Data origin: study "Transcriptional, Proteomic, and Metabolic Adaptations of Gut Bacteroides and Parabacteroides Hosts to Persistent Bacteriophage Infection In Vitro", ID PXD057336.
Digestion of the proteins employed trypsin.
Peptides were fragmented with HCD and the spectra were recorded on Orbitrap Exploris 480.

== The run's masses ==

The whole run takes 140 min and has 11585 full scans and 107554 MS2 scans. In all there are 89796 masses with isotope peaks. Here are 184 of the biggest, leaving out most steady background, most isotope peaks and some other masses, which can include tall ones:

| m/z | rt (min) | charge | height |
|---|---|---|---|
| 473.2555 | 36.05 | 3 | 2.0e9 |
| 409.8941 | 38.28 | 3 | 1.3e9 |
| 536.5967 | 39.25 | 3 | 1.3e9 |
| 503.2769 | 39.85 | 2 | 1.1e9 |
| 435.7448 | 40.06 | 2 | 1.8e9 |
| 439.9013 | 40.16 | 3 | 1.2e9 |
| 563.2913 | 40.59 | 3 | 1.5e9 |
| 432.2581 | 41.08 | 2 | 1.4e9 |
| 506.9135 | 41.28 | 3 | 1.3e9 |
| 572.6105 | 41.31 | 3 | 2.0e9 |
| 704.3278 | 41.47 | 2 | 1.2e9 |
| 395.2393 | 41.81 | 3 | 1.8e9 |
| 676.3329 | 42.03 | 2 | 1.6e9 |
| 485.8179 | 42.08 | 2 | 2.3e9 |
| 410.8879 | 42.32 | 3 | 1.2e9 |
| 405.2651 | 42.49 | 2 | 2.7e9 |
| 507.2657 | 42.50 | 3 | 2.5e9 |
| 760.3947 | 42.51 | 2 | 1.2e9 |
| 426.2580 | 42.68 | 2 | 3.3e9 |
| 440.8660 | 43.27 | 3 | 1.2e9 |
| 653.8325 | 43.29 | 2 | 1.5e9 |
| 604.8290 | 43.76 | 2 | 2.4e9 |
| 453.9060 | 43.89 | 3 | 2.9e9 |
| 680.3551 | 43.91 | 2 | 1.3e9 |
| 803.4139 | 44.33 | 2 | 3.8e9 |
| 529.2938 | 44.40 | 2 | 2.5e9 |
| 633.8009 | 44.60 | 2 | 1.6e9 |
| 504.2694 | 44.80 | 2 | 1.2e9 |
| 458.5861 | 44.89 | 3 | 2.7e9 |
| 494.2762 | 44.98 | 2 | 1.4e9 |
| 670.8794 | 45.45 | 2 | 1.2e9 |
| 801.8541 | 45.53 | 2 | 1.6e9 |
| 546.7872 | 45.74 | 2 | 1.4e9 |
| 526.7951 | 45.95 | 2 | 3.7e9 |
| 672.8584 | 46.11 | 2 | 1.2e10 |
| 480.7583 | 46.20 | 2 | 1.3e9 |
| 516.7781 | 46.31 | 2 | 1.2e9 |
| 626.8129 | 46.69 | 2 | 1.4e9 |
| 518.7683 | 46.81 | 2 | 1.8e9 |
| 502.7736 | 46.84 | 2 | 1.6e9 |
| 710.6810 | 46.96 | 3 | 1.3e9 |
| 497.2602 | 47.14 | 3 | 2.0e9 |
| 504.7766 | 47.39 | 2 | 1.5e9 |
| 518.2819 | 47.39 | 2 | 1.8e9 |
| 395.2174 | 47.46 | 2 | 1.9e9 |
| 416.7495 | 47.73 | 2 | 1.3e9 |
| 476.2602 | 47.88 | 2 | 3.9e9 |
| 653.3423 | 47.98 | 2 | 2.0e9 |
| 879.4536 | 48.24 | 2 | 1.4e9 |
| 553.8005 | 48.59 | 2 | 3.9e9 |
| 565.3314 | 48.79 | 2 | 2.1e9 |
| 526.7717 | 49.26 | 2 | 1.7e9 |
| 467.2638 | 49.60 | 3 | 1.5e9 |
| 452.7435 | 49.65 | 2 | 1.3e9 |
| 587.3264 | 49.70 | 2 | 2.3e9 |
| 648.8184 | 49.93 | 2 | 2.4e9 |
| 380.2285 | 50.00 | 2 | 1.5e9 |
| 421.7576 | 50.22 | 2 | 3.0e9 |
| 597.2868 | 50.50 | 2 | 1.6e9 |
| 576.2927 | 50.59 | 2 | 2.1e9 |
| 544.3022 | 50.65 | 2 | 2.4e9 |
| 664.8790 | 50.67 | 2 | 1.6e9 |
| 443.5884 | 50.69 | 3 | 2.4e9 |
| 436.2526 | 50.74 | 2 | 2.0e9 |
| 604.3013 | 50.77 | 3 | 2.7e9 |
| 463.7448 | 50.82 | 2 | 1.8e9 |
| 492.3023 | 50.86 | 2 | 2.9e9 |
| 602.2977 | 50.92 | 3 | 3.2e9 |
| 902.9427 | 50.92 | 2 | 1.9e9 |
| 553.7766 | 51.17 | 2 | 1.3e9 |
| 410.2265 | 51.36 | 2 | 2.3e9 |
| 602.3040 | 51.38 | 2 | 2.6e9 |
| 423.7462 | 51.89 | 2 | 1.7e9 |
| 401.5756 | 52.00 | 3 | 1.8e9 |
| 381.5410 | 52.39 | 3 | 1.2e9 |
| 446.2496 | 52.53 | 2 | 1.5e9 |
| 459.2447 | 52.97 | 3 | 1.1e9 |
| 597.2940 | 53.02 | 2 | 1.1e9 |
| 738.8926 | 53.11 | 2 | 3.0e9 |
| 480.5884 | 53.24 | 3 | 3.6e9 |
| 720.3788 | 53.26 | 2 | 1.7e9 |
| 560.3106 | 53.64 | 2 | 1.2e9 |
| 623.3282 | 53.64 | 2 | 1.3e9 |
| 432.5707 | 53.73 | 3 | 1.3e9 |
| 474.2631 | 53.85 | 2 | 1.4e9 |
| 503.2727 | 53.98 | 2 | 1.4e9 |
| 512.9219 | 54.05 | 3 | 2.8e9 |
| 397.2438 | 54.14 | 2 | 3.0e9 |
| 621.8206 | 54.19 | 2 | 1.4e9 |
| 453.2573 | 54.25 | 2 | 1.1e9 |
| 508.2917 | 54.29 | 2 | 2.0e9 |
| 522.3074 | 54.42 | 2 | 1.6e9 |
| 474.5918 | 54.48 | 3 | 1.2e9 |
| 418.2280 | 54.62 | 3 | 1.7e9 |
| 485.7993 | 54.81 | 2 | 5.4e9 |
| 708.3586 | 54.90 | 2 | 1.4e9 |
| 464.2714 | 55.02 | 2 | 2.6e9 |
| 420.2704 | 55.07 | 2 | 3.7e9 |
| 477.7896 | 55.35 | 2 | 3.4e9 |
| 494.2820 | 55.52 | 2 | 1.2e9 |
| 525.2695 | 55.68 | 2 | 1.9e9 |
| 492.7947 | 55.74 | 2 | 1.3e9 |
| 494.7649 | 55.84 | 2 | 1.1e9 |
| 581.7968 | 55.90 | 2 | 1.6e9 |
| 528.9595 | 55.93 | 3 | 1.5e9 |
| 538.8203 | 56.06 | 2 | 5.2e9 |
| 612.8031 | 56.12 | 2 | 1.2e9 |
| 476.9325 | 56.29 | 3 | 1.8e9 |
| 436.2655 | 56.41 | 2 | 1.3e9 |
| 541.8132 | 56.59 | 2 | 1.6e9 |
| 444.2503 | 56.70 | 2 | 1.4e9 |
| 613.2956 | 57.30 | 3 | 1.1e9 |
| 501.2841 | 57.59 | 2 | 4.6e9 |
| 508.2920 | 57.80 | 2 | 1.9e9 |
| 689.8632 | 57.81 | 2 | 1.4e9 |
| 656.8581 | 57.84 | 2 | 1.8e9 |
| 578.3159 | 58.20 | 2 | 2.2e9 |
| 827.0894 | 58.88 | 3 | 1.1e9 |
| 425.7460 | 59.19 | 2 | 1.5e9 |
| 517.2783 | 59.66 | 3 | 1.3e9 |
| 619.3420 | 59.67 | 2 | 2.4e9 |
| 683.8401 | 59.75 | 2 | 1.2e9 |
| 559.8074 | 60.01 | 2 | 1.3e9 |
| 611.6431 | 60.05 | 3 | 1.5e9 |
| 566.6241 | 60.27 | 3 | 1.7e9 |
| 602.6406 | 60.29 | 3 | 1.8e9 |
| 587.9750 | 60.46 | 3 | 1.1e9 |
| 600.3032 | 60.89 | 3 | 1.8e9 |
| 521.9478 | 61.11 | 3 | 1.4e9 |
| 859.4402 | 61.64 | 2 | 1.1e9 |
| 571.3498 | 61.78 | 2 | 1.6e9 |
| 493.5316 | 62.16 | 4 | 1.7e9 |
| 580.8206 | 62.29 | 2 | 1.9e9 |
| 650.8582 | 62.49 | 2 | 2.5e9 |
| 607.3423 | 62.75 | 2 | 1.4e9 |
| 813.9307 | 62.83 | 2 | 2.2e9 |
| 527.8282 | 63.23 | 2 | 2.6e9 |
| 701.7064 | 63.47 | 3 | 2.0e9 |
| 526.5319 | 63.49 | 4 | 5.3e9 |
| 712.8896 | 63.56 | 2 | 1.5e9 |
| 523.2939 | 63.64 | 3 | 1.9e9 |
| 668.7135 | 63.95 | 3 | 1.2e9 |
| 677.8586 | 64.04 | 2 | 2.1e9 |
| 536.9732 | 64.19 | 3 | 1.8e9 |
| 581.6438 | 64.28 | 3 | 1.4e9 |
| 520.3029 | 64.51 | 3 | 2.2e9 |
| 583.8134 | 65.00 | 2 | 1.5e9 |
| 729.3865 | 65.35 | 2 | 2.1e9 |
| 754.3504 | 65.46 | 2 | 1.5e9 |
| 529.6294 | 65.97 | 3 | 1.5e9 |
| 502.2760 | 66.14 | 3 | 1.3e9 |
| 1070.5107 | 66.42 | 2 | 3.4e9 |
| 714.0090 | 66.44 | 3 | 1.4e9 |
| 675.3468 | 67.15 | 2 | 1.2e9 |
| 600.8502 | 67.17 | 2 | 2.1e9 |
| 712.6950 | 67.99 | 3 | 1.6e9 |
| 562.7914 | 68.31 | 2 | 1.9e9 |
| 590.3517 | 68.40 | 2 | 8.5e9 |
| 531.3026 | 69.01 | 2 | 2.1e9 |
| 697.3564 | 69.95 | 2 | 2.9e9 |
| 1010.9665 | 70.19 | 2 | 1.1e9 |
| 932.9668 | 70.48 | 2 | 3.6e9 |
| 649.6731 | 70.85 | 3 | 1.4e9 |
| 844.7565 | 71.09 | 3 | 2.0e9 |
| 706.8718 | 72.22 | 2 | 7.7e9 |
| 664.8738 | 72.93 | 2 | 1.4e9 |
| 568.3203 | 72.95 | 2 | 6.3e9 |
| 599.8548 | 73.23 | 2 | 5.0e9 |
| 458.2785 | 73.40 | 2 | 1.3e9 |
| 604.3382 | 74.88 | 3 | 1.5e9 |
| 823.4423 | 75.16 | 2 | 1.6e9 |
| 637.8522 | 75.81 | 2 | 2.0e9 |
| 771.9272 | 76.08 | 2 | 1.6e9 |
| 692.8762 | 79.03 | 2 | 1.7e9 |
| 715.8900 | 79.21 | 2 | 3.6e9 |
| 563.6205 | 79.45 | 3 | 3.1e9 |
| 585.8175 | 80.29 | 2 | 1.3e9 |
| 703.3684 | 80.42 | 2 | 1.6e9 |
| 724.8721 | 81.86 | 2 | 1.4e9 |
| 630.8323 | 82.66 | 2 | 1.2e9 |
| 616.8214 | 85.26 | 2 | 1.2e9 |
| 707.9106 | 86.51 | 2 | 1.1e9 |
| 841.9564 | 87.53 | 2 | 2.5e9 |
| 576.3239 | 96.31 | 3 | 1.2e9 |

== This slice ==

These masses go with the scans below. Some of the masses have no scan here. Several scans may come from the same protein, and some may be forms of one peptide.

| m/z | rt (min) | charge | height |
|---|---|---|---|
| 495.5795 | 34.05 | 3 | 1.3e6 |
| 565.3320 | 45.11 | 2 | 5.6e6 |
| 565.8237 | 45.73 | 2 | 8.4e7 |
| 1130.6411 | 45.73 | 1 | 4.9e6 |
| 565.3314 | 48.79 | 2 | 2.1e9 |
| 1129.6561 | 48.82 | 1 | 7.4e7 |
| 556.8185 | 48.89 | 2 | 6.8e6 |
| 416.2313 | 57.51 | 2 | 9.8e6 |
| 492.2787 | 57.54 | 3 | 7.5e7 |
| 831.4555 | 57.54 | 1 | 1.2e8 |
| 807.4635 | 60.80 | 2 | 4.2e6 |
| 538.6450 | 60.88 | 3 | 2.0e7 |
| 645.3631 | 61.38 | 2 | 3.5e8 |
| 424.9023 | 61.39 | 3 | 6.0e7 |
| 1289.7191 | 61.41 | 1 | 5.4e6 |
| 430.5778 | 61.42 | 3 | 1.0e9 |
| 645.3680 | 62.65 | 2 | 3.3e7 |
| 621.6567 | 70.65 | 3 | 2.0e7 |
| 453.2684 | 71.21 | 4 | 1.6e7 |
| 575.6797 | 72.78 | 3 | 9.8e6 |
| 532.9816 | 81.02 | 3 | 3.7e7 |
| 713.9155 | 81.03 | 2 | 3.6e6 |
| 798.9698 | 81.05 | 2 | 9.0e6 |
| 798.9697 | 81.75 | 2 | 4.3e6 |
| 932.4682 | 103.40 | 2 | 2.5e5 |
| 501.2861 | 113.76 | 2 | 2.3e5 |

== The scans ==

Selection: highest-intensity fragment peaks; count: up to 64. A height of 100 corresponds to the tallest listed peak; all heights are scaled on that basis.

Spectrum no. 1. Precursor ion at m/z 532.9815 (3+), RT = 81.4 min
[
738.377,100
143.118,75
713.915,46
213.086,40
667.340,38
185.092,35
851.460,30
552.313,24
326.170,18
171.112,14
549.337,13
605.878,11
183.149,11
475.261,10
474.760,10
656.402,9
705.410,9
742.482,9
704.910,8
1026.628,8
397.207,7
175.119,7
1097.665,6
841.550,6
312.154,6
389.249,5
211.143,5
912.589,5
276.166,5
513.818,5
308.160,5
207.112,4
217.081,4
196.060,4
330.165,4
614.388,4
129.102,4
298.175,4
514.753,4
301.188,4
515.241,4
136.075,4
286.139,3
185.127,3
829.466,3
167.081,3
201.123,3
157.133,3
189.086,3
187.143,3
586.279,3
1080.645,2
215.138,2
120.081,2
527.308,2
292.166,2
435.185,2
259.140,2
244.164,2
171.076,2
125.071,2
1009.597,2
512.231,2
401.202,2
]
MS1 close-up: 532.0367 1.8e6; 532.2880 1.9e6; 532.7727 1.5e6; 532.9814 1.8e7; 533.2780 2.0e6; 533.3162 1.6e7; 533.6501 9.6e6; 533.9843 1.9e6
Matches:
#1 GIDTLANAVKVTLGPK: 99%
Source protein: Chaperonin GroEL (groL, A0A139LU47, Bacteroides intestinalis)
Ion assignments:
y1-H2O	129.102
a2	143.118
internal-LA-CO	157.133
b2	171.112
internal-LA	185.127
internal-TL-CO	187.143
internal-DT-CO	189.086
internal-VT	201.123
internal-TL	215.138
internal-DT	217.081
y2	244.164
b3	286.139
y3	301.188
internal-IDT-H2O	312.154
internal-IDT	330.165
internal-DTLA	401.202
y10^2	513.818
prec-NH3^3	527.308
y11^2	549.337
y12^2	605.878
y6	614.388
y13^2	656.402
b7-H2O	667.340
y14-H2O^2	704.910
y14-H2O^2+i	705.410
y14^2	713.915
b8-H2O	738.377
y7	742.482
y8	841.550
y9	912.589
y10-NH3	1009.597
y10	1026.628
y11-NH3	1080.645
y11	1097.665

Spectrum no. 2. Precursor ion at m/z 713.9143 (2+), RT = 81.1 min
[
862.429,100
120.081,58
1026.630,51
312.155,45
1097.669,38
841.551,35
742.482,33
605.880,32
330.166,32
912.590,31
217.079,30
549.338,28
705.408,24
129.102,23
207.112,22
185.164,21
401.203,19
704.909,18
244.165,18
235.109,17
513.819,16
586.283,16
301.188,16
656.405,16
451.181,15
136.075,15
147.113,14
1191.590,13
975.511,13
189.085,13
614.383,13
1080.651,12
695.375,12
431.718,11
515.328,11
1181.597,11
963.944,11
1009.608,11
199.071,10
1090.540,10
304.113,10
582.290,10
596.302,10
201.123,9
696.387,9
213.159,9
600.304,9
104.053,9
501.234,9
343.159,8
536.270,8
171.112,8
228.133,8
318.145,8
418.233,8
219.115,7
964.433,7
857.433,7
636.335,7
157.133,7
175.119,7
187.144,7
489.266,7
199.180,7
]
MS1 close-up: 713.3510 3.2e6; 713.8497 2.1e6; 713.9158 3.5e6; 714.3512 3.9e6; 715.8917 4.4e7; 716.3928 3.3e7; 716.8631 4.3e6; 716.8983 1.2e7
Compared with scan 1, the neutral mass is about 170.11 Da lighter. The two peak together, so the shorter may have broken off the longer in the ion source. Recurring here: scan 1's y8, y9, y10, y10^2, y11, y11^2, y12^2 and y13^2.
Matches:
#1 DTLANAVKVTLGPK: 99%
Source protein: Chaperonin GroEL (groL, A0A139LU47, Bacteroides intestinalis)
Ion assignments:
y1-H2O	129.102
y1	147.113
internal-AV	171.112
a2	189.085
b2-H2O	199.071
internal-VT	201.123
b2	217.079
y2	244.165
y3	301.188
b3-H2O	312.155
b3	330.166
b4	401.203
y10^2	513.819
y11^2	549.338
b6	586.283
y12^2	605.880
y6	614.383
y13^2	656.405
prec-H2O^2	704.909
prec-NH3^2	705.408
y7	742.482
y8	841.551
y9	912.590
y10-NH3	1009.608
y10	1026.630
y11-NH3	1080.651
y11	1097.669

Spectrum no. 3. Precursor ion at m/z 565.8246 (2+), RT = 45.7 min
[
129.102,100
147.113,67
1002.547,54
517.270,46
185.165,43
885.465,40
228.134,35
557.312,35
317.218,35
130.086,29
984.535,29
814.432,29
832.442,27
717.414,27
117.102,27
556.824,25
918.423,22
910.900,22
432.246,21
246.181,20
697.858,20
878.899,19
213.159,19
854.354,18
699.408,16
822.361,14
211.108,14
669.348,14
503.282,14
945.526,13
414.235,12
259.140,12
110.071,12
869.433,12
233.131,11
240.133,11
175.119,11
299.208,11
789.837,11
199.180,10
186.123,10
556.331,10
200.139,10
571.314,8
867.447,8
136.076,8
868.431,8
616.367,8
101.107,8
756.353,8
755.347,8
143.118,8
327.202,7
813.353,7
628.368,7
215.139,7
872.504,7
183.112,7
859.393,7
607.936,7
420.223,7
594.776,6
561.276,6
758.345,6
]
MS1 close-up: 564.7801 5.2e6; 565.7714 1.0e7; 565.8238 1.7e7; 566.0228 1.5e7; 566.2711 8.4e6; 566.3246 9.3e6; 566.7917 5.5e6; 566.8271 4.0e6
Matches:
#1 KGIDTLAN[Deamidated]AVK: 99%
Source protein: Chaperonin GroEL (groL, A0A139LU47, Bacteroides intestinalis)
Ion assignments:
a1	101.107
y1-H2O	129.102
y1-NH3	130.086
y1	147.113
b2	186.123
internal-TL	215.139
y2	246.181
b3	299.208
y3	317.218
b4	414.235
y4	432.246
y5	503.282
prec-H2O^2	556.824
prec-NH3^2	557.312
y6	616.367
b6	628.368
b7	699.408
y7	717.414
b8	814.432
y8	832.442
b9	885.465
y9	945.526
b10	984.535
y10	1002.547

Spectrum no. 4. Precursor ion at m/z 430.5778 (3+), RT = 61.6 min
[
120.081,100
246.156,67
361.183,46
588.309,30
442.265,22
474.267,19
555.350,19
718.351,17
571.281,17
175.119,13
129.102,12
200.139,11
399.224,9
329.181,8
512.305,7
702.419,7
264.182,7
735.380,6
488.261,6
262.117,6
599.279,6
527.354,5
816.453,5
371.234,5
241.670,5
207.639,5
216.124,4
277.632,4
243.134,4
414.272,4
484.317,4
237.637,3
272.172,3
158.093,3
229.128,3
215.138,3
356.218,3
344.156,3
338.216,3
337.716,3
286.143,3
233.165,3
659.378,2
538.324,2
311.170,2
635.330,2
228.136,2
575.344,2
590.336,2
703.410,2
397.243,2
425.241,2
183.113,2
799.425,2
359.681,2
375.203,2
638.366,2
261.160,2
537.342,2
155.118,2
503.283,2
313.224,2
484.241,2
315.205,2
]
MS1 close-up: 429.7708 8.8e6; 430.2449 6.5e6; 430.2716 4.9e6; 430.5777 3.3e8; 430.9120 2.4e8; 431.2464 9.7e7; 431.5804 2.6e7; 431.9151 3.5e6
Matches:
#1 AKEILFNIDAR: 99%
Source protein: Chaperonin GroEL (groL, A0A139LU47, Bacteroides intestinalis)
Ion assignments:
imm. F	120.081
y1-NH3	158.093
y1	175.119
b2-NH3	183.113
b2	200.139
internal-EI-CO	215.138
internal-NI	228.136
y2-NH3	229.128
internal-LF-CO	233.165
y4^2	237.637
internal-EI	243.134
y2	246.156
internal-LF	261.160
internal-FN	262.117
y5-NH3^2	286.143
b3-H2O	311.170
b3	329.181
y3-NH3	344.156
internal-EIL	356.218
y6-NH3^2	359.681
y3	361.183
internal-LFN	375.203
a4	414.272
b4-NH3	425.241
b4	442.265
y4	474.267
internal-EILF	503.283
a5	527.354
b5-H2O	537.342
b5-NH3	538.324
b5	555.350
y5-NH3	571.281
y5	588.309
b6	702.419
y6-NH3	718.351
y6	735.380
b7	816.453

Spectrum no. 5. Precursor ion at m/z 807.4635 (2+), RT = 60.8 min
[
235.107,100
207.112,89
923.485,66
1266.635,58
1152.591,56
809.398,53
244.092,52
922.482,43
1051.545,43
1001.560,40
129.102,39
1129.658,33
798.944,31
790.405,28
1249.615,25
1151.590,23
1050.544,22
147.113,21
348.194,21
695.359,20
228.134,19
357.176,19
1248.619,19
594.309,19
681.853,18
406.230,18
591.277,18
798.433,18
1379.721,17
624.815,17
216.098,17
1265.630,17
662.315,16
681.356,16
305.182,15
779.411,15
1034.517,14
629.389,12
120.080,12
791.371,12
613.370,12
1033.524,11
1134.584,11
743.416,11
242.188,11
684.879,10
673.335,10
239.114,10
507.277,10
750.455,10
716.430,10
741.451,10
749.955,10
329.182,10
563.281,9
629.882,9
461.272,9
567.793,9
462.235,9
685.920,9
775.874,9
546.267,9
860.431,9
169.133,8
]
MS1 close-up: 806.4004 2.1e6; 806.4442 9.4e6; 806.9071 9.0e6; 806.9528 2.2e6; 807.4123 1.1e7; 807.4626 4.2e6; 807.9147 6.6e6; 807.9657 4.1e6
Matches:
#1 DQLKKGIDTLANAVK: 99%
Source protein: Chaperonin GroEL (groL, A0A139LU47, Bacteroides intestinalis)
Ion assignments:
y1-H2O	129.102
y1	147.113
a2	216.098
b2	244.092
a3	329.182
b3	357.176
b5	613.370
y12^2	629.389
b13^2	684.879
y13^2	685.920
y7	716.430
y14^2	749.955
y14^2+i	750.455
prec-NH3^2	798.944
y10	1001.560
y11	1129.658
Further peaks fit a co-eluting peptide: SFLNTQLNTSTTGTK (2+, m/z 806.91): b2 235.107, y3 305.182, b3 348.194, y4 406.230, b4 462.235, y5 507.277, b5 563.281, y6 594.309, y7 695.359, y8 809.398, y9 922.482, y10 1050.544, y11 1151.590, y12 1265.630

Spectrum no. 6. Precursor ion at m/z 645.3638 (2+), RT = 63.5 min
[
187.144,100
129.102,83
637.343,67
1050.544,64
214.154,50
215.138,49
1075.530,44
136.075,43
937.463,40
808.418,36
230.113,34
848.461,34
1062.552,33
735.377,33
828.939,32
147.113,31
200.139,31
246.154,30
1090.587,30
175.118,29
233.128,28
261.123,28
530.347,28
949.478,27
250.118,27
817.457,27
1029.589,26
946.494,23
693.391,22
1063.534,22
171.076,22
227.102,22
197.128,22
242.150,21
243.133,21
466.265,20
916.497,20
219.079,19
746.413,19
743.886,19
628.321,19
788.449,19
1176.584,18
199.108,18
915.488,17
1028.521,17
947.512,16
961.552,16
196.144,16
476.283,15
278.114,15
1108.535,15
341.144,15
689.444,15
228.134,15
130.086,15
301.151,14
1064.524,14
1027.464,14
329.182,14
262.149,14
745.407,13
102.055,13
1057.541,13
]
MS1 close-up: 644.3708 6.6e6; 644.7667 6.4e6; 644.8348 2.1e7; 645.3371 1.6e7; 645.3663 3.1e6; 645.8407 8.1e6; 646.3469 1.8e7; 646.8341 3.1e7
The same neutral mass as scan 4, at another charge, but 2 min later. The peaks in common include scan 4's b2, b3, y1, y2 and y6.
Matches:
#1 AKEILFNIDAR: 90%
Source protein: Chaperonin GroEL (groL, A0A139LU47, Bacteroides intestinalis)
Ion assignments:
imm. E	102.055
y1	175.118
b2	200.139
y2	246.154
b3	329.182
y6	735.377
y7	848.461
y8	961.552
y9	1090.587
Further peaks fit a co-eluting peptide: QILEDAGVGYVK (2+, m/z 646.35): y1 147.113, b2 242.150, y4 466.265, y7 693.391, y8 808.418, y9 937.463, y10 1050.544

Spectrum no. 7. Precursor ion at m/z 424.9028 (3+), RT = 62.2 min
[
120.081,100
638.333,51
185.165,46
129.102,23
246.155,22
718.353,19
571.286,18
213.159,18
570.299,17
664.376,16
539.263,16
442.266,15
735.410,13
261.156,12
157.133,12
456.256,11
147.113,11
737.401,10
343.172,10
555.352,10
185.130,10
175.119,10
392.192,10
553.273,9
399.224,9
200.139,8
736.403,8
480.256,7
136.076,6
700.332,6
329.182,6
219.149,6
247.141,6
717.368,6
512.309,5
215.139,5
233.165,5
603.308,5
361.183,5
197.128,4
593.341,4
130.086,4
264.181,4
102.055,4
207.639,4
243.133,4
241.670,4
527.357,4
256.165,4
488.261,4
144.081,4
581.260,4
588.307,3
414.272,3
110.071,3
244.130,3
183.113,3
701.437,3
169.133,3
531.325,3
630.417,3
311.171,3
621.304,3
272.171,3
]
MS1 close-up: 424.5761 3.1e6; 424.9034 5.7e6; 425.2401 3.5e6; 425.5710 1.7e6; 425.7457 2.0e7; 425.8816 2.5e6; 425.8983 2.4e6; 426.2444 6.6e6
Compared with scan 4, this peptide measures about 17.02 Da lighter. Recurring here: scan 4's b2, b3, b4, b5, y1, y2 and y3. Moved by the same mass: that scan's y5 to 571.286, y6 to 718.353.
Matches:
#1 AKEILFN[Ammonia-loss]IDAR: 75%
Source protein: Chaperonin GroEL (groL, A0A139LU47, Bacteroides intestinalis), if the peptide is right
Ion assignments:
imm. E	102.055
imm. F	120.081
y1	175.119
b2-NH3	183.113
b2	200.139
y2	246.155
b3-H2O	311.171
b3	329.182
y3-H2O	343.172
y3	361.183
a4	414.272
b4	442.266
y4-H2O	456.256
a5	527.357
y5-H2O	553.273
b5	555.352
y5	571.286
y6	718.353

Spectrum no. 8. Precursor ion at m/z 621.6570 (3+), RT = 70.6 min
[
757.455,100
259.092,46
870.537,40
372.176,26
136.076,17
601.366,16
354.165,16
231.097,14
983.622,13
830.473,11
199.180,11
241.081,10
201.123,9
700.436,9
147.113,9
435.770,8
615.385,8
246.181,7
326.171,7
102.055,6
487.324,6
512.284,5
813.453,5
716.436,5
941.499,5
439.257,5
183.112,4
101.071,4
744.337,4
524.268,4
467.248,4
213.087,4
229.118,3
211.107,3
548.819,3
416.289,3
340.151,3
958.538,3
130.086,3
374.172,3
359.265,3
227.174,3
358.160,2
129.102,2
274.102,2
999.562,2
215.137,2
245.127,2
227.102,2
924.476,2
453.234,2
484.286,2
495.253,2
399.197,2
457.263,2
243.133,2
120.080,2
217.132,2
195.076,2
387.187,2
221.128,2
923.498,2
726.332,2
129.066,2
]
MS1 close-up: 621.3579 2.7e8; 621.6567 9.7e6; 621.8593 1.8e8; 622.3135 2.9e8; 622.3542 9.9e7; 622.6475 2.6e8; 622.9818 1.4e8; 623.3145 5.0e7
Matches:
#1 EIELADAYQNTGAQLVK: 99%
Source protein: a variant or close relative of Chaperonin GroEL (groL, A0A139LU47, Bacteroides intestinalis)
Ion assignments:
imm. Q	101.071
a1	102.055
y1-H2O	129.102
y1-NH3	130.086
imm. Y	136.076
y1	147.113
a2	215.137
b2	243.133
y2	246.181
b3-H2O	354.165
y3	359.265
b3	372.176
b4-H2O	467.248
y4	487.324
y6	615.385
y7	716.436
y8-NH3	813.453
y8	830.473
y9-NH3	941.499
y9	958.538
Further peaks fit a co-eluting peptide: EELIGVNAGIVK (2+, m/z 621.36): b2 259.092, y4 416.289, y6 601.366, y7 700.436, y8 757.455, y9 870.537, y10 983.622

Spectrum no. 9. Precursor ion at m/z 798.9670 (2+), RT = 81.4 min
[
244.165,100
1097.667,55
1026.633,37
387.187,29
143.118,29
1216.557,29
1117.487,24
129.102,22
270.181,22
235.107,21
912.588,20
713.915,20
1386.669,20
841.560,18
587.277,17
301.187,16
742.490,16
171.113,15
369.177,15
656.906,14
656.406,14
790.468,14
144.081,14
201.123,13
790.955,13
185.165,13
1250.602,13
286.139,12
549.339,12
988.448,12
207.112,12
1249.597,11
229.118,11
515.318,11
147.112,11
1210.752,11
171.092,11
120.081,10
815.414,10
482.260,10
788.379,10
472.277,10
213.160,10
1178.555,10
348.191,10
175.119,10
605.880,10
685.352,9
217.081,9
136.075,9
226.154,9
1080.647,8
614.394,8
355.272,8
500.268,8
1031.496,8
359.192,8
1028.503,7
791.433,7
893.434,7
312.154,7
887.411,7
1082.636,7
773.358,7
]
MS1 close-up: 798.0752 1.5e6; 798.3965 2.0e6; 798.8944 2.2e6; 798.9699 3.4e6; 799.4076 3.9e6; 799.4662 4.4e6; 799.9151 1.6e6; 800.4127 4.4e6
Same neutral mass as scan 1, at another charge and at about the same time. Shared peaks include scan 1's y8, y9, y10, y11, y11^2, y12^2, y13^2 and y14^2.
Matches:
#1 GIDTLANAVKVTLGPK: 99%
Source protein: Chaperonin GroEL (groL, A0A139LU47, Bacteroides intestinalis)
Ion assignments:
y1-H2O	129.102
a2	143.118
y1	147.112
b2	171.113
internal-VT	201.123
internal-DT	217.081
y2-H2O	226.154
internal-ID	229.118
y2	244.165
b3	286.139
y3	301.187
a4	359.192
b4-H2O	369.177
b4	387.187
a5	472.277
b5-H2O	482.260
b5	500.268
y5	515.318
y11^2	549.339
y12^2	605.880
y6	614.394
y13^2	656.406
y13^2+i	656.906
b7	685.352
y14^2	713.915
y7	742.490
prec-NH3^2	790.468
y8	841.560
y9	912.588
y10	1026.633
y11-NH3	1080.647
b11	1082.636
y11	1097.667
y12	1210.752
Further peaks fit a co-eluting peptide: AYIAFDTPEELEAK (2+, m/z 798.89): b2 235.107, b3 348.191, y7 815.414, y10 1178.555, y11 1249.597

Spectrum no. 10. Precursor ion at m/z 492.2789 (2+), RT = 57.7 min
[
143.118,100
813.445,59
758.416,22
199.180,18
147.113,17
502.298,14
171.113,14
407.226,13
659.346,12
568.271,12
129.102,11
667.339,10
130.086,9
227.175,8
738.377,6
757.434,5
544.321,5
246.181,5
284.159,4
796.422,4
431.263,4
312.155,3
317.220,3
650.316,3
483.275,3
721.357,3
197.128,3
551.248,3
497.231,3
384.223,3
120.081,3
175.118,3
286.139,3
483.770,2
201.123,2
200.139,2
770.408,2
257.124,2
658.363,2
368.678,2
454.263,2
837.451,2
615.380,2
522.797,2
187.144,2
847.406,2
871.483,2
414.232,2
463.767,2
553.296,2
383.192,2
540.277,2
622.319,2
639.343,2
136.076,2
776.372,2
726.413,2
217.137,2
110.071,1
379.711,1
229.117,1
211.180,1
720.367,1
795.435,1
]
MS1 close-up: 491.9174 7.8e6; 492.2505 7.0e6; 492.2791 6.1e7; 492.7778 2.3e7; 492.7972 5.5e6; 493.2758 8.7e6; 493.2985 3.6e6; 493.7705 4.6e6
Against scan 9, the neutral mass is about 613.38 Da lighter. Shared peaks include scan 9's b2, b3 and y1. Shifted by that mass, divided by the ion's charge: that scan's y14^2 to 407.226 (y8^2 here).
Matches:
#1 GIDT[Dehydrated]LANAVK: 85%
#2 GID[Dehydrated]TLANAVK: 5%
The peaks do not settle the modification site.
Source protein: Chaperonin GroEL (groL, A0A139LU47, Bacteroides intestinalis)
Ion assignments, assuming the first:
y1-H2O	129.102
y1-NH3	130.086
a2	143.118
y1	147.113
b2	171.113
internal-T[Dehydrated]L	197.128
internal-ID-CO	201.123
internal-ID	229.117
y2	246.181
internal-ANA	257.124
b3	286.139
internal-IDT[Dehydrated]	312.155
y3	317.220
internal-DT[Dehydrated]LA	383.192
y8^2	407.226
y4-NH3	414.232
y4	431.263
y9^2	463.767
prec-H2O^2	483.275
prec-NH3^2	483.770
y5	502.298
b6	553.296
y6	615.380
a7	639.343
b7-NH3	650.316
b7	667.339
b8-H2O	720.367
b8-NH3	721.357
b8	738.377
y8-H2O	795.435
y8-NH3	796.422
y8	813.445
b9	837.451

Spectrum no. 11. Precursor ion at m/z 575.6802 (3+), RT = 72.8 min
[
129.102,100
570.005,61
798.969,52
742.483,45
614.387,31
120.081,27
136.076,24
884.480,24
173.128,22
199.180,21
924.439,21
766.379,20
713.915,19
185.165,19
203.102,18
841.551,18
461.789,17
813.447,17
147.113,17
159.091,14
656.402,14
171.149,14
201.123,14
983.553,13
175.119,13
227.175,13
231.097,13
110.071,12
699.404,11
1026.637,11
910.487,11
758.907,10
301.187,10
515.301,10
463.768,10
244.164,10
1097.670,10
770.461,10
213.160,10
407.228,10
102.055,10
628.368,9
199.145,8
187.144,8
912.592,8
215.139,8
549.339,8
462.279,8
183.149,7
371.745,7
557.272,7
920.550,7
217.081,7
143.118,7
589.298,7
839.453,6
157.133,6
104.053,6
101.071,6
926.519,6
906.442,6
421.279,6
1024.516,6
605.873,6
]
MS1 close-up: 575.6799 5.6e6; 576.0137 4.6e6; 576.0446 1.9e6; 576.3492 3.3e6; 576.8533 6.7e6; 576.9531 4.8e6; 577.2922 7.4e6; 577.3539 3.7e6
Relative to scan 1, this peptide measures about 128.10 Da heavier. The peaks in common include that scan's y7, y8, y9, y10, y11, y11^2, y13^2 and y14^2.
Matches:
#1 KGIDTLANAVKVTLGPK: 99%
Source protein: Chaperonin GroEL (groL, A0A139LU47, Bacteroides intestinalis)
Ion assignments:
y1-H2O	129.102
y1	147.113
internal-VT-CO	173.128
internal-TL-CO	187.144
internal-VT	201.123
internal-TL	215.139
internal-DT	217.081
y2	244.164
y3	301.187
y7^2	371.745
b8^2	407.228
y8^2	421.279
y11^2	549.339
prec-NH3^3	570.005
y6	614.387
b6	628.368
y13^2	656.402
b7	699.404
y14^2	713.915
y7	742.483
y15^2	770.461
y16^2	798.969
b8	813.447
y8	841.551
b9	884.480
y9	912.592
b10	983.553
y10	1026.637
y11	1097.670

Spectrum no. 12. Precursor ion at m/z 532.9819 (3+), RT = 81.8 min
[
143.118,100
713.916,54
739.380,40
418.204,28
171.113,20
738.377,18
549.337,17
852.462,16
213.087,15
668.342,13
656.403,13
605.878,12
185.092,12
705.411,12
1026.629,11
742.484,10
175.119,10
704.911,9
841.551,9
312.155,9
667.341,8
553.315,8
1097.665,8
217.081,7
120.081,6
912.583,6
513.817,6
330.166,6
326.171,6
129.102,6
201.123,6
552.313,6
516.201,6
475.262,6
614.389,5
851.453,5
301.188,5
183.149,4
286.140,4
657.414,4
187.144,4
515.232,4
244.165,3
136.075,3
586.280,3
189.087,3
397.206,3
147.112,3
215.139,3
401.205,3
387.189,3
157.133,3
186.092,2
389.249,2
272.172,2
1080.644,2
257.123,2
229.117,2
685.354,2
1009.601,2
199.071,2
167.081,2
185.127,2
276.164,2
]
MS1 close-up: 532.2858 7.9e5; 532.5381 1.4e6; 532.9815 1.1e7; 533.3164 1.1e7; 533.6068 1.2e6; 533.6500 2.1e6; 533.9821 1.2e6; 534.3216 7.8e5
Same precursor as scan 1 and at about the same time. Recurring here: scan 1's y9, y10, y10^2, y11, y11^2, y12^2, y13^2 and y14^2.
Matches:
#1 GIDTLANAVKVTLGPK: 99%
Source protein: Chaperonin GroEL (groL, A0A139LU47, Bacteroides intestinalis)
Ion assignments:
y1-H2O	129.102
a2	143.118
y1	147.112
internal-LA-CO	157.133
b2	171.113
internal-LA	185.127
internal-TL-CO	187.144
internal-DT-CO	189.087
internal-DT-H2O	199.071
internal-VT	201.123
internal-TL	215.139
internal-DT	217.081
internal-ID	229.117
y2	244.165
internal-ANA	257.123
b3	286.140
y3	301.188
internal-IDT-H2O	312.155
internal-IDT	330.166
b4	387.189
internal-DTLA	401.205
y10^2	513.817
y11^2	549.337
y12^2	605.878
y6	614.389
y13^2	656.403
b7-H2O	667.341
b7	685.354
y14-H2O^2	704.911
y14-NH3^2	705.411
y14^2	713.916
b8-H2O	738.377
y7	742.484
y8	841.551
y9	912.583
y10-NH3	1009.601
y10	1026.629
y11-NH3	1080.644
y11	1097.665

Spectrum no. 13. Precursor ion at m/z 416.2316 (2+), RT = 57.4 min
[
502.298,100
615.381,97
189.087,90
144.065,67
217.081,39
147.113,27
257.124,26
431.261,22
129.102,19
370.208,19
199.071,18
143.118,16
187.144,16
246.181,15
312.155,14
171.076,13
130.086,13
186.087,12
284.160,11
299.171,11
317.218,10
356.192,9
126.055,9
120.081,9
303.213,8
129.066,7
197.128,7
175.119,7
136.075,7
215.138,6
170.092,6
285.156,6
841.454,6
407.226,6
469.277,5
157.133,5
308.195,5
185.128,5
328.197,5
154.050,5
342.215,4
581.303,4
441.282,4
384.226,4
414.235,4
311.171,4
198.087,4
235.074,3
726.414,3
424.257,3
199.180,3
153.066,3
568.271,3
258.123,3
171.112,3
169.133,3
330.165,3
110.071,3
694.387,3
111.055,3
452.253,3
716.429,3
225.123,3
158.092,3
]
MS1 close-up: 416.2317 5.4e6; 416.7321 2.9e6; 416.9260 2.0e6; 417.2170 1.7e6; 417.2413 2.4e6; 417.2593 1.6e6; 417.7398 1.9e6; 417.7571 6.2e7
Against scan 2, this peptide measures about 595.37 Da lighter. The peaks in common include that scan's b2, b3 and y1. Moved by the same mass, divided by the ion's charge: scan 2's y8 to 246.181 (y2 here), y9 to 317.218 (y3 here), y10 to 431.261 (y4 here), y11 to 502.298 (y5 here), y12^2 to 308.195 (y6^2 here).
Matches:
#1 DTLANAVK: 99%
Source protein: Chaperonin GroEL (groL, A0A139LU47, Bacteroides intestinalis)
Ion assignments:
y1-H2O	129.102
y1-NH3	130.086
internal-AV-CO	143.118
y1	147.113
internal-LA-CO	157.133
internal-AN-CO	158.092
internal-AV	171.112
internal-LA	185.128
internal-AN	186.087
internal-TL-CO	187.144
a2	189.087
internal-TL-H2O	197.128
b2-H2O	199.071
internal-TL	215.138
b2	217.081
y2	246.181
internal-ANA	257.124
internal-NAV	285.156
internal-LAN	299.171
y6^2	308.195
b3-H2O	312.155
y3	317.218
b3	330.165
internal-ANAV	356.192
internal-LANA	370.208
prec-H2O^2	407.226
y4-NH3	414.235
y4	431.261
y5	502.298
b6-H2O	568.271
y6	615.381
y7	716.429

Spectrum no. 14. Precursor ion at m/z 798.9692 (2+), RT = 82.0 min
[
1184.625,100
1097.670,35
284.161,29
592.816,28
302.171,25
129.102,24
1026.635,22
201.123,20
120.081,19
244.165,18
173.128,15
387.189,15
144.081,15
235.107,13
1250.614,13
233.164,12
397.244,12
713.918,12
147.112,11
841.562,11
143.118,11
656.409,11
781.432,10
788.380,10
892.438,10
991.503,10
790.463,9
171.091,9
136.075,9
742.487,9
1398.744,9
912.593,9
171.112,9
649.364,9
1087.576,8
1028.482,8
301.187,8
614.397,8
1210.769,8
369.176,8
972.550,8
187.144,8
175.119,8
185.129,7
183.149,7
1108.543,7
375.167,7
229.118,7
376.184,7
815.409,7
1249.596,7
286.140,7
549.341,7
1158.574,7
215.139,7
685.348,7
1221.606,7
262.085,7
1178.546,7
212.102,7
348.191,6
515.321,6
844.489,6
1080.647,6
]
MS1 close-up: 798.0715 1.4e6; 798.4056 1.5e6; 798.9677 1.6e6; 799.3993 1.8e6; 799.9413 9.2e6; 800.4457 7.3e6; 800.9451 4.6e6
Same neutral mass as scan 12, at another charge and at about the same time. The peaks in common include that scan's y7, y8, y9, y10, y11, y11^2, y13^2 and y14^2.
Matches:
#1 GIDTLANAVKVTLGPK: 99%
Source protein: Chaperonin GroEL (groL, A0A139LU47, Bacteroides intestinalis)
Ion assignments:
y1-H2O	129.102
a2	143.118
y1	147.112
b2	171.112
y2	244.165
y3-NH3	284.161
b3	286.140
y3	301.187
b4-H2O	369.176
b4	387.189
y4-NH3	397.244
y5	515.321
y11^2	549.341
y6	614.397
y13^2	656.409
b7	685.348
y14^2	713.918
y7	742.487
prec-NH3^2	790.463
y8	841.562
y9	912.593
y10	1026.635
y11-NH3	1080.647
y11	1097.670
y12	1210.769

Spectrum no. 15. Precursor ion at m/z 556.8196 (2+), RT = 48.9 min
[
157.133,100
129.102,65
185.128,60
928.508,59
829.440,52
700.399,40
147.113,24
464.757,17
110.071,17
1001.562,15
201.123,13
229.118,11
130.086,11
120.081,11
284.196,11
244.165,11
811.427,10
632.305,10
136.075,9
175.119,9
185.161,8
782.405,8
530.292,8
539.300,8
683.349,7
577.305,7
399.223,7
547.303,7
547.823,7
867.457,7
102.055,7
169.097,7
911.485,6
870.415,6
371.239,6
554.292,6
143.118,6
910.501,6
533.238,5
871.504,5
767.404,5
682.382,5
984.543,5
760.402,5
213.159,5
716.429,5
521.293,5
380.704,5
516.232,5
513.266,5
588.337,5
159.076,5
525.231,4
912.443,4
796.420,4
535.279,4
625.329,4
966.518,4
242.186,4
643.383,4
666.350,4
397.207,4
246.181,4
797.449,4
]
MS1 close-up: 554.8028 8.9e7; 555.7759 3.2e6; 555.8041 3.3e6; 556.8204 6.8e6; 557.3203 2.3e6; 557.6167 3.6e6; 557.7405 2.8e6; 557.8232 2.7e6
Matches: unassigned

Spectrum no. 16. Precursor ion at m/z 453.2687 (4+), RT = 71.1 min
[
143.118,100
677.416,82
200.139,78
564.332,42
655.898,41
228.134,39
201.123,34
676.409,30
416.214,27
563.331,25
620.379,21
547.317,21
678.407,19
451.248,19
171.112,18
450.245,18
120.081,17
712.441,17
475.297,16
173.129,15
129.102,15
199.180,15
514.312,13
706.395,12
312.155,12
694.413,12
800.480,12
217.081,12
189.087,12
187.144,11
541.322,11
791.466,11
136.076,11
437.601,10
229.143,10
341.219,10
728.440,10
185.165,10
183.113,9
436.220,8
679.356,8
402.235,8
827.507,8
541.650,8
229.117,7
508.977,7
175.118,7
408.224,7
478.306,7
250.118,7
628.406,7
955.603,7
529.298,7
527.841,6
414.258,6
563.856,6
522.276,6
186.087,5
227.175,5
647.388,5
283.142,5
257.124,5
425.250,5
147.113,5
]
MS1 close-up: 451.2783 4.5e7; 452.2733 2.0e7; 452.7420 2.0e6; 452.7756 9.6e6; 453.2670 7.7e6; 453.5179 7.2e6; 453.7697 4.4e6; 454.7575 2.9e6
Relative to scan 12, this peptide measures about 213.12 Da heavier. Shared peaks include that scan's b2. Shifted by that mass, divided by the ion's charge: scan 12's y3 to 514.312 (y5 here), y6 to 827.507 (y8 here), y7 to 955.603 (y9 here), y10^2 to 620.379 (y12^2 here), y11^2 to 655.898 (y13^2 here).
Matches:
#1 GIDTLANAVKVTLGPKGR: 99%
Source protein: Chaperonin GroEL (groL, A0A139LU47, Bacteroides intestinalis)
Ion assignments:
a2	143.118
b2	171.112
y1	175.118
internal-ANA	257.124
y8^2	414.258
y13^3	437.601
y14^3	475.297
y9^2	478.306
y15^3	508.977
y5	514.312
y10^2	527.841
y16^3	547.317
y12^2	620.379
y13-NH3^2	647.388
y13^2	655.898
y14^2	712.441
y7	728.440
y8	827.507
y9	955.603
Further peaks fit a co-eluting peptide: NIIIGFAR (2+, m/z 452.27): b2 228.134, b3 341.219, y4 450.245, y5 563.331, y6 676.409

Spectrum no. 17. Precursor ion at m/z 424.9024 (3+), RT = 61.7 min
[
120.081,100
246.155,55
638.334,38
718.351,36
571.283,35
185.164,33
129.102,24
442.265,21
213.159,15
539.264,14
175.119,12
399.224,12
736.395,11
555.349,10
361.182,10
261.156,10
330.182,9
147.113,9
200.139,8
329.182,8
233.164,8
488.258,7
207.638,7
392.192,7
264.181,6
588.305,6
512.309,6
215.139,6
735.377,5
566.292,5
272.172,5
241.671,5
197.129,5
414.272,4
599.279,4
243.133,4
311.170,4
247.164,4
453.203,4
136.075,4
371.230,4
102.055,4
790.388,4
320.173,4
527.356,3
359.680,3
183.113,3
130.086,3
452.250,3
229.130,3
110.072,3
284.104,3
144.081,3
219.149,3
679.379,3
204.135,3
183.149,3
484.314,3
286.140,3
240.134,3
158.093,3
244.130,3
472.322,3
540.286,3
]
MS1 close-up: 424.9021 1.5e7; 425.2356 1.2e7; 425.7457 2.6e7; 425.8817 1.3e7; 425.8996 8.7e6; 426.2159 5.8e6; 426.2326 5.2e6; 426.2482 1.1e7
Compared with scan 4, this peptide measures about 17.03 Da lighter. Recurring here: that scan's b2, b3, b4, b5, y1, y2 and y3. Shifted by that mass: that scan's y5 to 571.283, y6 to 718.351.
Matches:
#1 AKEILFN[Ammonia-loss]IDAR: 70%
Source protein: Chaperonin GroEL (groL, A0A139LU47, Bacteroides intestinalis), if the peptide is right
Ion assignments:
imm. E	102.055
imm. F	120.081
y1-NH3	158.093
y1	175.119
b2-NH3	183.113
b2	200.139
internal-EI-CO	215.139
y2-NH3	229.130
internal-EI	243.133
y2	246.155
b3-H2O	311.170
b3	329.182
y6^2	359.680
y3	361.182
internal-KEI	371.230
a4	414.272
b4	442.265
internal-KEIL	484.314
a5	527.356
b5	555.349
y5	571.283
y6	718.351

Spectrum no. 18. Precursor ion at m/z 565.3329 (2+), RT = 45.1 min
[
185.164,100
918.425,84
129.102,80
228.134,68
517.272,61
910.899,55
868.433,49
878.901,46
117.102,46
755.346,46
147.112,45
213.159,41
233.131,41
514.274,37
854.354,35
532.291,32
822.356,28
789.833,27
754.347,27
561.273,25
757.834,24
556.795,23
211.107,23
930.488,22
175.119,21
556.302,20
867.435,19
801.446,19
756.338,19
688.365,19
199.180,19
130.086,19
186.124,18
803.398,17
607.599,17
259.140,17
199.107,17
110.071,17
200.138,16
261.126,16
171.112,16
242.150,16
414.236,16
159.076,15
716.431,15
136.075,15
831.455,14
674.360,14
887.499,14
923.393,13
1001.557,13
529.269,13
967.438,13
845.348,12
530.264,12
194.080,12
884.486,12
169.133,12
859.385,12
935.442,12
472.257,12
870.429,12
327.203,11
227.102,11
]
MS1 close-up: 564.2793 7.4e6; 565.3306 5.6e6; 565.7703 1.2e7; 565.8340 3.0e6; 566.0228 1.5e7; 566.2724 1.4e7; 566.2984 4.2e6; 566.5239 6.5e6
Relative to scan 3, the neutral mass is about 0.98 Da lighter. The peaks in common include scan 3's b2, b4 and y1. Shifted by that mass: scan 3's b9 to 884.486, y7 to 716.431, y8 to 831.455, y10 to 1001.557.
Matches:
#1 KGIDTLANAVK: 90%
Source protein: Chaperonin GroEL (groL, A0A139LU47, Bacteroides intestinalis)
Ion assignments:
y1-H2O	129.102
y1-NH3	130.086
y1	147.112
b2	186.124
b4	414.236
y7	716.431
y8	831.455
b9	884.486
y10	1001.557
Further peaks fit a co-eluting peptide: LVDEINASNR (2+, m/z 565.79): y1 175.119, b2 213.159, y5 561.273, y6 674.360, y7 803.398, y8 918.425

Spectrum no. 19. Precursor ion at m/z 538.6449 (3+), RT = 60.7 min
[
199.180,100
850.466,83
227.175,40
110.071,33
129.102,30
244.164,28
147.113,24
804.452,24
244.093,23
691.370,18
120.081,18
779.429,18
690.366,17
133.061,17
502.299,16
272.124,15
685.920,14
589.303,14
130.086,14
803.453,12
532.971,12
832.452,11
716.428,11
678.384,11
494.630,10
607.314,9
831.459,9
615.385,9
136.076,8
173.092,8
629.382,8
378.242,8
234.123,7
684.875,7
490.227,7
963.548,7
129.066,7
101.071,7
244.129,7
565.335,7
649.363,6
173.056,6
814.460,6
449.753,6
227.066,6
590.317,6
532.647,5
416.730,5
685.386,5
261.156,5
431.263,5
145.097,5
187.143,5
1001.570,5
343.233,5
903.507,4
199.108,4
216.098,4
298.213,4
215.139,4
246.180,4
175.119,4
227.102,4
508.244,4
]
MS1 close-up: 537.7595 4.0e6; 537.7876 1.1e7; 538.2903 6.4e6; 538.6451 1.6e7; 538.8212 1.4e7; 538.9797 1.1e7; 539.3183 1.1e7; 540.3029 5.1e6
The same neutral mass as scan 5, in a different charge state and at about the same time. Shared peaks include that scan's b2, b13^2, y1, y7, y10, y12^2 and y13^2.
Matches:
#1 DQLKKGIDTLANAVK: 99%
Source protein: Chaperonin GroEL (groL, A0A139LU47, Bacteroides intestinalis)
Ion assignments:
imm. Q	101.071
y1-H2O	129.102
y1-NH3	130.086
y1	147.113
a2	216.098
b2-NH3	227.066
b2	244.093
y2	246.180
y4	431.263
b8^2	449.753
y5	502.299
prec-H2O^3	532.647
prec-NH3^3	532.971
y11^2	565.335
y6	615.385
y12^2	629.382
b12^2	649.363
b13^2	684.875
y13^2	685.920
y7	716.428
y8	831.459
y10	1001.570
Further peaks fit a co-eluting peptide: LIATATYVPK (2+, m/z 538.82): b2 227.175, y2 244.164, b3 298.213, y3 343.233, y6 678.384, y7 779.429, y8 850.466, y9 963.548

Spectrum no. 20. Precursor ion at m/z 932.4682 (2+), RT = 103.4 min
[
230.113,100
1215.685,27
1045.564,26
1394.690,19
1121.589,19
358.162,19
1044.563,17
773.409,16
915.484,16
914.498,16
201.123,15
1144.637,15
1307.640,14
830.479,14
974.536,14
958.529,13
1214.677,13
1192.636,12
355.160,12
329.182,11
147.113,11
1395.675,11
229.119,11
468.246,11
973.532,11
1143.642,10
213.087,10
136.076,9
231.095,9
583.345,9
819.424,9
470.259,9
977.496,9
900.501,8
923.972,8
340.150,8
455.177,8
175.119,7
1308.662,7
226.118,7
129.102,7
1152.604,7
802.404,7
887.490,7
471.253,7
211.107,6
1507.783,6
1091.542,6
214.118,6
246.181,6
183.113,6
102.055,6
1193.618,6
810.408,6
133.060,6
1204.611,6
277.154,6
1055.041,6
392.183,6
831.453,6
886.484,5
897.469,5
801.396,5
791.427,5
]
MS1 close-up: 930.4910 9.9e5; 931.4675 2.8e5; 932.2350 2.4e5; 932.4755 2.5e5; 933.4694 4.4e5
Matches:
#1 EIELADAYQNTGAQLVK as its M+1 isotope: 45%
Source protein: a variant or close relative of Chaperonin GroEL (groL, A0A139LU47, Bacteroides intestinalis), if the peptide is right
Ion assignments:
a1	102.055
y1-H2O	129.102
imm. Y	136.076
y1	147.113
y2	246.181
y9-NH3^2	471.253
y15-NH3^2	802.404
y8	830.479
y9	958.529
y10	1121.589
y11	1192.636
y12	1307.640

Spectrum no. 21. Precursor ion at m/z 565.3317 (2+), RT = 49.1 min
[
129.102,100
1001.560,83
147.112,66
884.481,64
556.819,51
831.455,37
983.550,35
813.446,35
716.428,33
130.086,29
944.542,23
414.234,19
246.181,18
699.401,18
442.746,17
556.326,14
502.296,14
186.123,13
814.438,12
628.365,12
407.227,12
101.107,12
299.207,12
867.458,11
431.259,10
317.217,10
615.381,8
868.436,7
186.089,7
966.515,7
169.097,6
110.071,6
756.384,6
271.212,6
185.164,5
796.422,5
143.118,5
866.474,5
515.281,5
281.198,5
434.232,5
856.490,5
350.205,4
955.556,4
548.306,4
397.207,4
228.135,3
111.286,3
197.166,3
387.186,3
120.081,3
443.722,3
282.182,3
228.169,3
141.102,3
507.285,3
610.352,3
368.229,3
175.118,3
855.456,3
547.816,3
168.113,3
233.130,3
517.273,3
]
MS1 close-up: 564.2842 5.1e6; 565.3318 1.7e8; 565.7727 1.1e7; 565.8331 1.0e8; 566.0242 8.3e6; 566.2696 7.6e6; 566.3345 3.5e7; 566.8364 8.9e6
Same precursor as scan 18, but 4 min later. Recurring here: that scan's b2, b4, b9, y1, y7, y8 and y10.
Matches:
#1 KGIDTLANAVK: 99%
Source protein: Chaperonin GroEL (groL, A0A139LU47, Bacteroides intestinalis)
Ion assignments:
a1	101.107
y1-H2O	129.102
y1-NH3	130.086
y1	147.112
b2-H2O	168.113
b2-NH3	169.097
internal-AN	186.089
b2	186.123
y2-H2O	228.169
y2	246.181
a3	271.212
b3-H2O	281.198
b3-NH3	282.182
b3	299.207
y3	317.217
b7^2	350.205
internal-GIDT	387.186
b4-NH3	397.207
b8^2	407.227
b4	414.234
y4	431.259
b9-NH3^2	434.232
b9^2	442.746
y5	502.296
b5	515.281
prec-H2O^2	556.326
prec-NH3^2	556.819
b6-H2O	610.352
y6	615.381
b6	628.365
b7	699.401
y7	716.428
b8-NH3	796.422
b8	813.446
y8	831.455
a9	856.490
b9-H2O	866.474
b9-NH3	867.458
b9	884.481
y9	944.542
a10	955.556
b10-NH3	966.515
b10	983.550
y10	1001.560

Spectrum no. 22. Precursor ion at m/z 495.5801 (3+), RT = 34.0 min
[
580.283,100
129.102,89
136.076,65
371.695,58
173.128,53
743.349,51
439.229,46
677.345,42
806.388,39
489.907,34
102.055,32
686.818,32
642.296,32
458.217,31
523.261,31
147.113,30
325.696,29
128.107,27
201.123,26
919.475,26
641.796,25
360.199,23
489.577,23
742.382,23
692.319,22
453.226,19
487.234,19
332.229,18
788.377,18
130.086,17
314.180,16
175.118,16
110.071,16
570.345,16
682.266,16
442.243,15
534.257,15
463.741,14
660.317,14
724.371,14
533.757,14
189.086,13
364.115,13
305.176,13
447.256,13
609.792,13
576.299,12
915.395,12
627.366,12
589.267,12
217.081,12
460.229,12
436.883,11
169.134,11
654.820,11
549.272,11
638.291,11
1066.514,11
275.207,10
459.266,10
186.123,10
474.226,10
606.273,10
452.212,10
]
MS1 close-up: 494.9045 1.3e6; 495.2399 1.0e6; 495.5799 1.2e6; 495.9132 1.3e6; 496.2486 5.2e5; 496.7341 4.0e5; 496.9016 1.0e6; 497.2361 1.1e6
Matches:
#1 VREGKGDYGYNAR: 99%
Source protein: a variant or close relative of Chaperonin GroEL (groL, A0A139LU47, Bacteroides intestinalis)
Ion assignments:
imm. E	102.055
imm. Y	136.076
y1	175.118
b6-H2O^2	305.176
b6^2	314.180
y3	360.199
b7^2	371.695
b4	442.243
b8^2	453.226
prec-H2O^3	489.577
prec-NH3^3	489.907
y4	523.261
y5	580.283
y11-H2O^2	606.273
b7-H2O	724.371
b7	742.382
y6	743.349
y8	915.395
Further peaks fit a co-eluting peptide: VTSEM[Oxidation]IETEDGKK (3+, m/z 494.90): y1 147.113, b2 201.123, y2 275.207, y3 332.229, y4 447.256, y5 576.299, y6 677.345, y7 806.388, y8 919.475, y9 1066.514

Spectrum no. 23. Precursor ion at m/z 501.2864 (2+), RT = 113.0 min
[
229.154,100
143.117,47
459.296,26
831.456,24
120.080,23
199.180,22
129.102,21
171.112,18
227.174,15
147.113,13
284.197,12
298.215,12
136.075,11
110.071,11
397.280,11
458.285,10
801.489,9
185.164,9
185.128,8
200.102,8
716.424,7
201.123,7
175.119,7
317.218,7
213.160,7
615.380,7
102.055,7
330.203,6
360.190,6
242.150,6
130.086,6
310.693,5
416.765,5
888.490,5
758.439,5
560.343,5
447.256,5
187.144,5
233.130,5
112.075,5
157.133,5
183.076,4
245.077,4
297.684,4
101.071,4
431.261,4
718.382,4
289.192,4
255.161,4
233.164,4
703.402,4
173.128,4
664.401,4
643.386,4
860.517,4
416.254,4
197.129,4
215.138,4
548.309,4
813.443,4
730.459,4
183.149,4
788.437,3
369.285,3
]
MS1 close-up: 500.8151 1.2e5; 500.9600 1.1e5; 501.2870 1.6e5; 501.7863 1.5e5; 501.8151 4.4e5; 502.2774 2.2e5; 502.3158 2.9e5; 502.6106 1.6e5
Compared with scan 10, this peptide measures about 18.01 Da heavier. Shared peaks include scan 10's b2, y1, y3, y4 and y6. Moved by the same mass: scan 10's y8 to 831.456.
Matches:
#1 GIDTLANAVK: 99%
Source protein: Chaperonin GroEL (groL, A0A139LU47, Bacteroides intestinalis)
Ion assignments:
y1-H2O	129.102
y1-NH3	130.086
a2	143.117
y1	147.113
b2	171.112
y2-NH3	229.154
y3	317.218
y4	431.261
y6	615.380
y7	716.424
y8-H2O	813.443
y8	831.456

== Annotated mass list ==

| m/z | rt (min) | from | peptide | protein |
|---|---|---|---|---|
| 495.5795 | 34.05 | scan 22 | VREGKGDYGYNAR | a variant or close relative of groL |
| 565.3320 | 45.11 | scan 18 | KGIDTLANAVK | groL |
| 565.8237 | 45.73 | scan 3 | KGIDTLAN[Deamidated]AVK | groL |
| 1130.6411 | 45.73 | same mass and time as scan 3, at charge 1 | KGIDTLAN[Deamidated]AVK | groL |
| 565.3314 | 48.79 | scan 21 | KGIDTLANAVK | groL |
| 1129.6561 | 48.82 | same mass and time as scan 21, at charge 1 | KGIDTLANAVK | groL |
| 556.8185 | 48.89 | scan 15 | unknown | - |
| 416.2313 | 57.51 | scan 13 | DTLANAVK | groL |
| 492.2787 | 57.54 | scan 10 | GIDT[Dehydrated]LANAVK (site uncertain) | groL |
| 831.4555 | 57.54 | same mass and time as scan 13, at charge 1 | DTLANAVK | groL |
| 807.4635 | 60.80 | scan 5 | DQLKKGIDTLANAVK | groL |
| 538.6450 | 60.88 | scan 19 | DQLKKGIDTLANAVK | groL |
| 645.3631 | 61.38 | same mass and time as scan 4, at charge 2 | AKEILFNIDAR | groL |
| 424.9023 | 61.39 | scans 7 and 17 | AKEILFN[Ammonia-loss]IDAR (uncertain) | groL, if the peptide is right |
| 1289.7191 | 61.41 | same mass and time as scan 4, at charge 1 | AKEILFNIDAR | groL |
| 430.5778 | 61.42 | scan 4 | AKEILFNIDAR | groL |
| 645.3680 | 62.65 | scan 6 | AKEILFNIDAR | groL |
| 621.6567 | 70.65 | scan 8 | EIELADAYQNTGAQLVK | a variant or close relative of groL |
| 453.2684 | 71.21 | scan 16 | GIDTLANAVKVTLGPKGR | groL |
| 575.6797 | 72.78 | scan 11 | KGIDTLANAVKVTLGPK | groL |
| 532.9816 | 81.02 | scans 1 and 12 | GIDTLANAVKVTLGPK | groL |
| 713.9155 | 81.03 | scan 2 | DTLANAVKVTLGPK | groL |
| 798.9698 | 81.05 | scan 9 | GIDTLANAVKVTLGPK | groL |
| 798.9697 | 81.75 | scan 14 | GIDTLANAVKVTLGPK | groL |
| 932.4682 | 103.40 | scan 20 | EIELADAYQNTGAQLVK as its M+1 isotope (only a guess) | a variant or close relative of groL, if the peptide is right |
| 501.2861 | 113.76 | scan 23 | GIDTLANAVK | groL |

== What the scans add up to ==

- Scans 1, 2, 3, 4, 5, 6, 8, 9, 10, 11, 12, 13, 14, 16, 18, 19, 21, 22 and 23: 11 peptides of Chaperonin GroEL (groL, A0A139LU47, Bacteroides intestinalis) or of its close relatives. Scans 7, 17 and 20 may belong here too.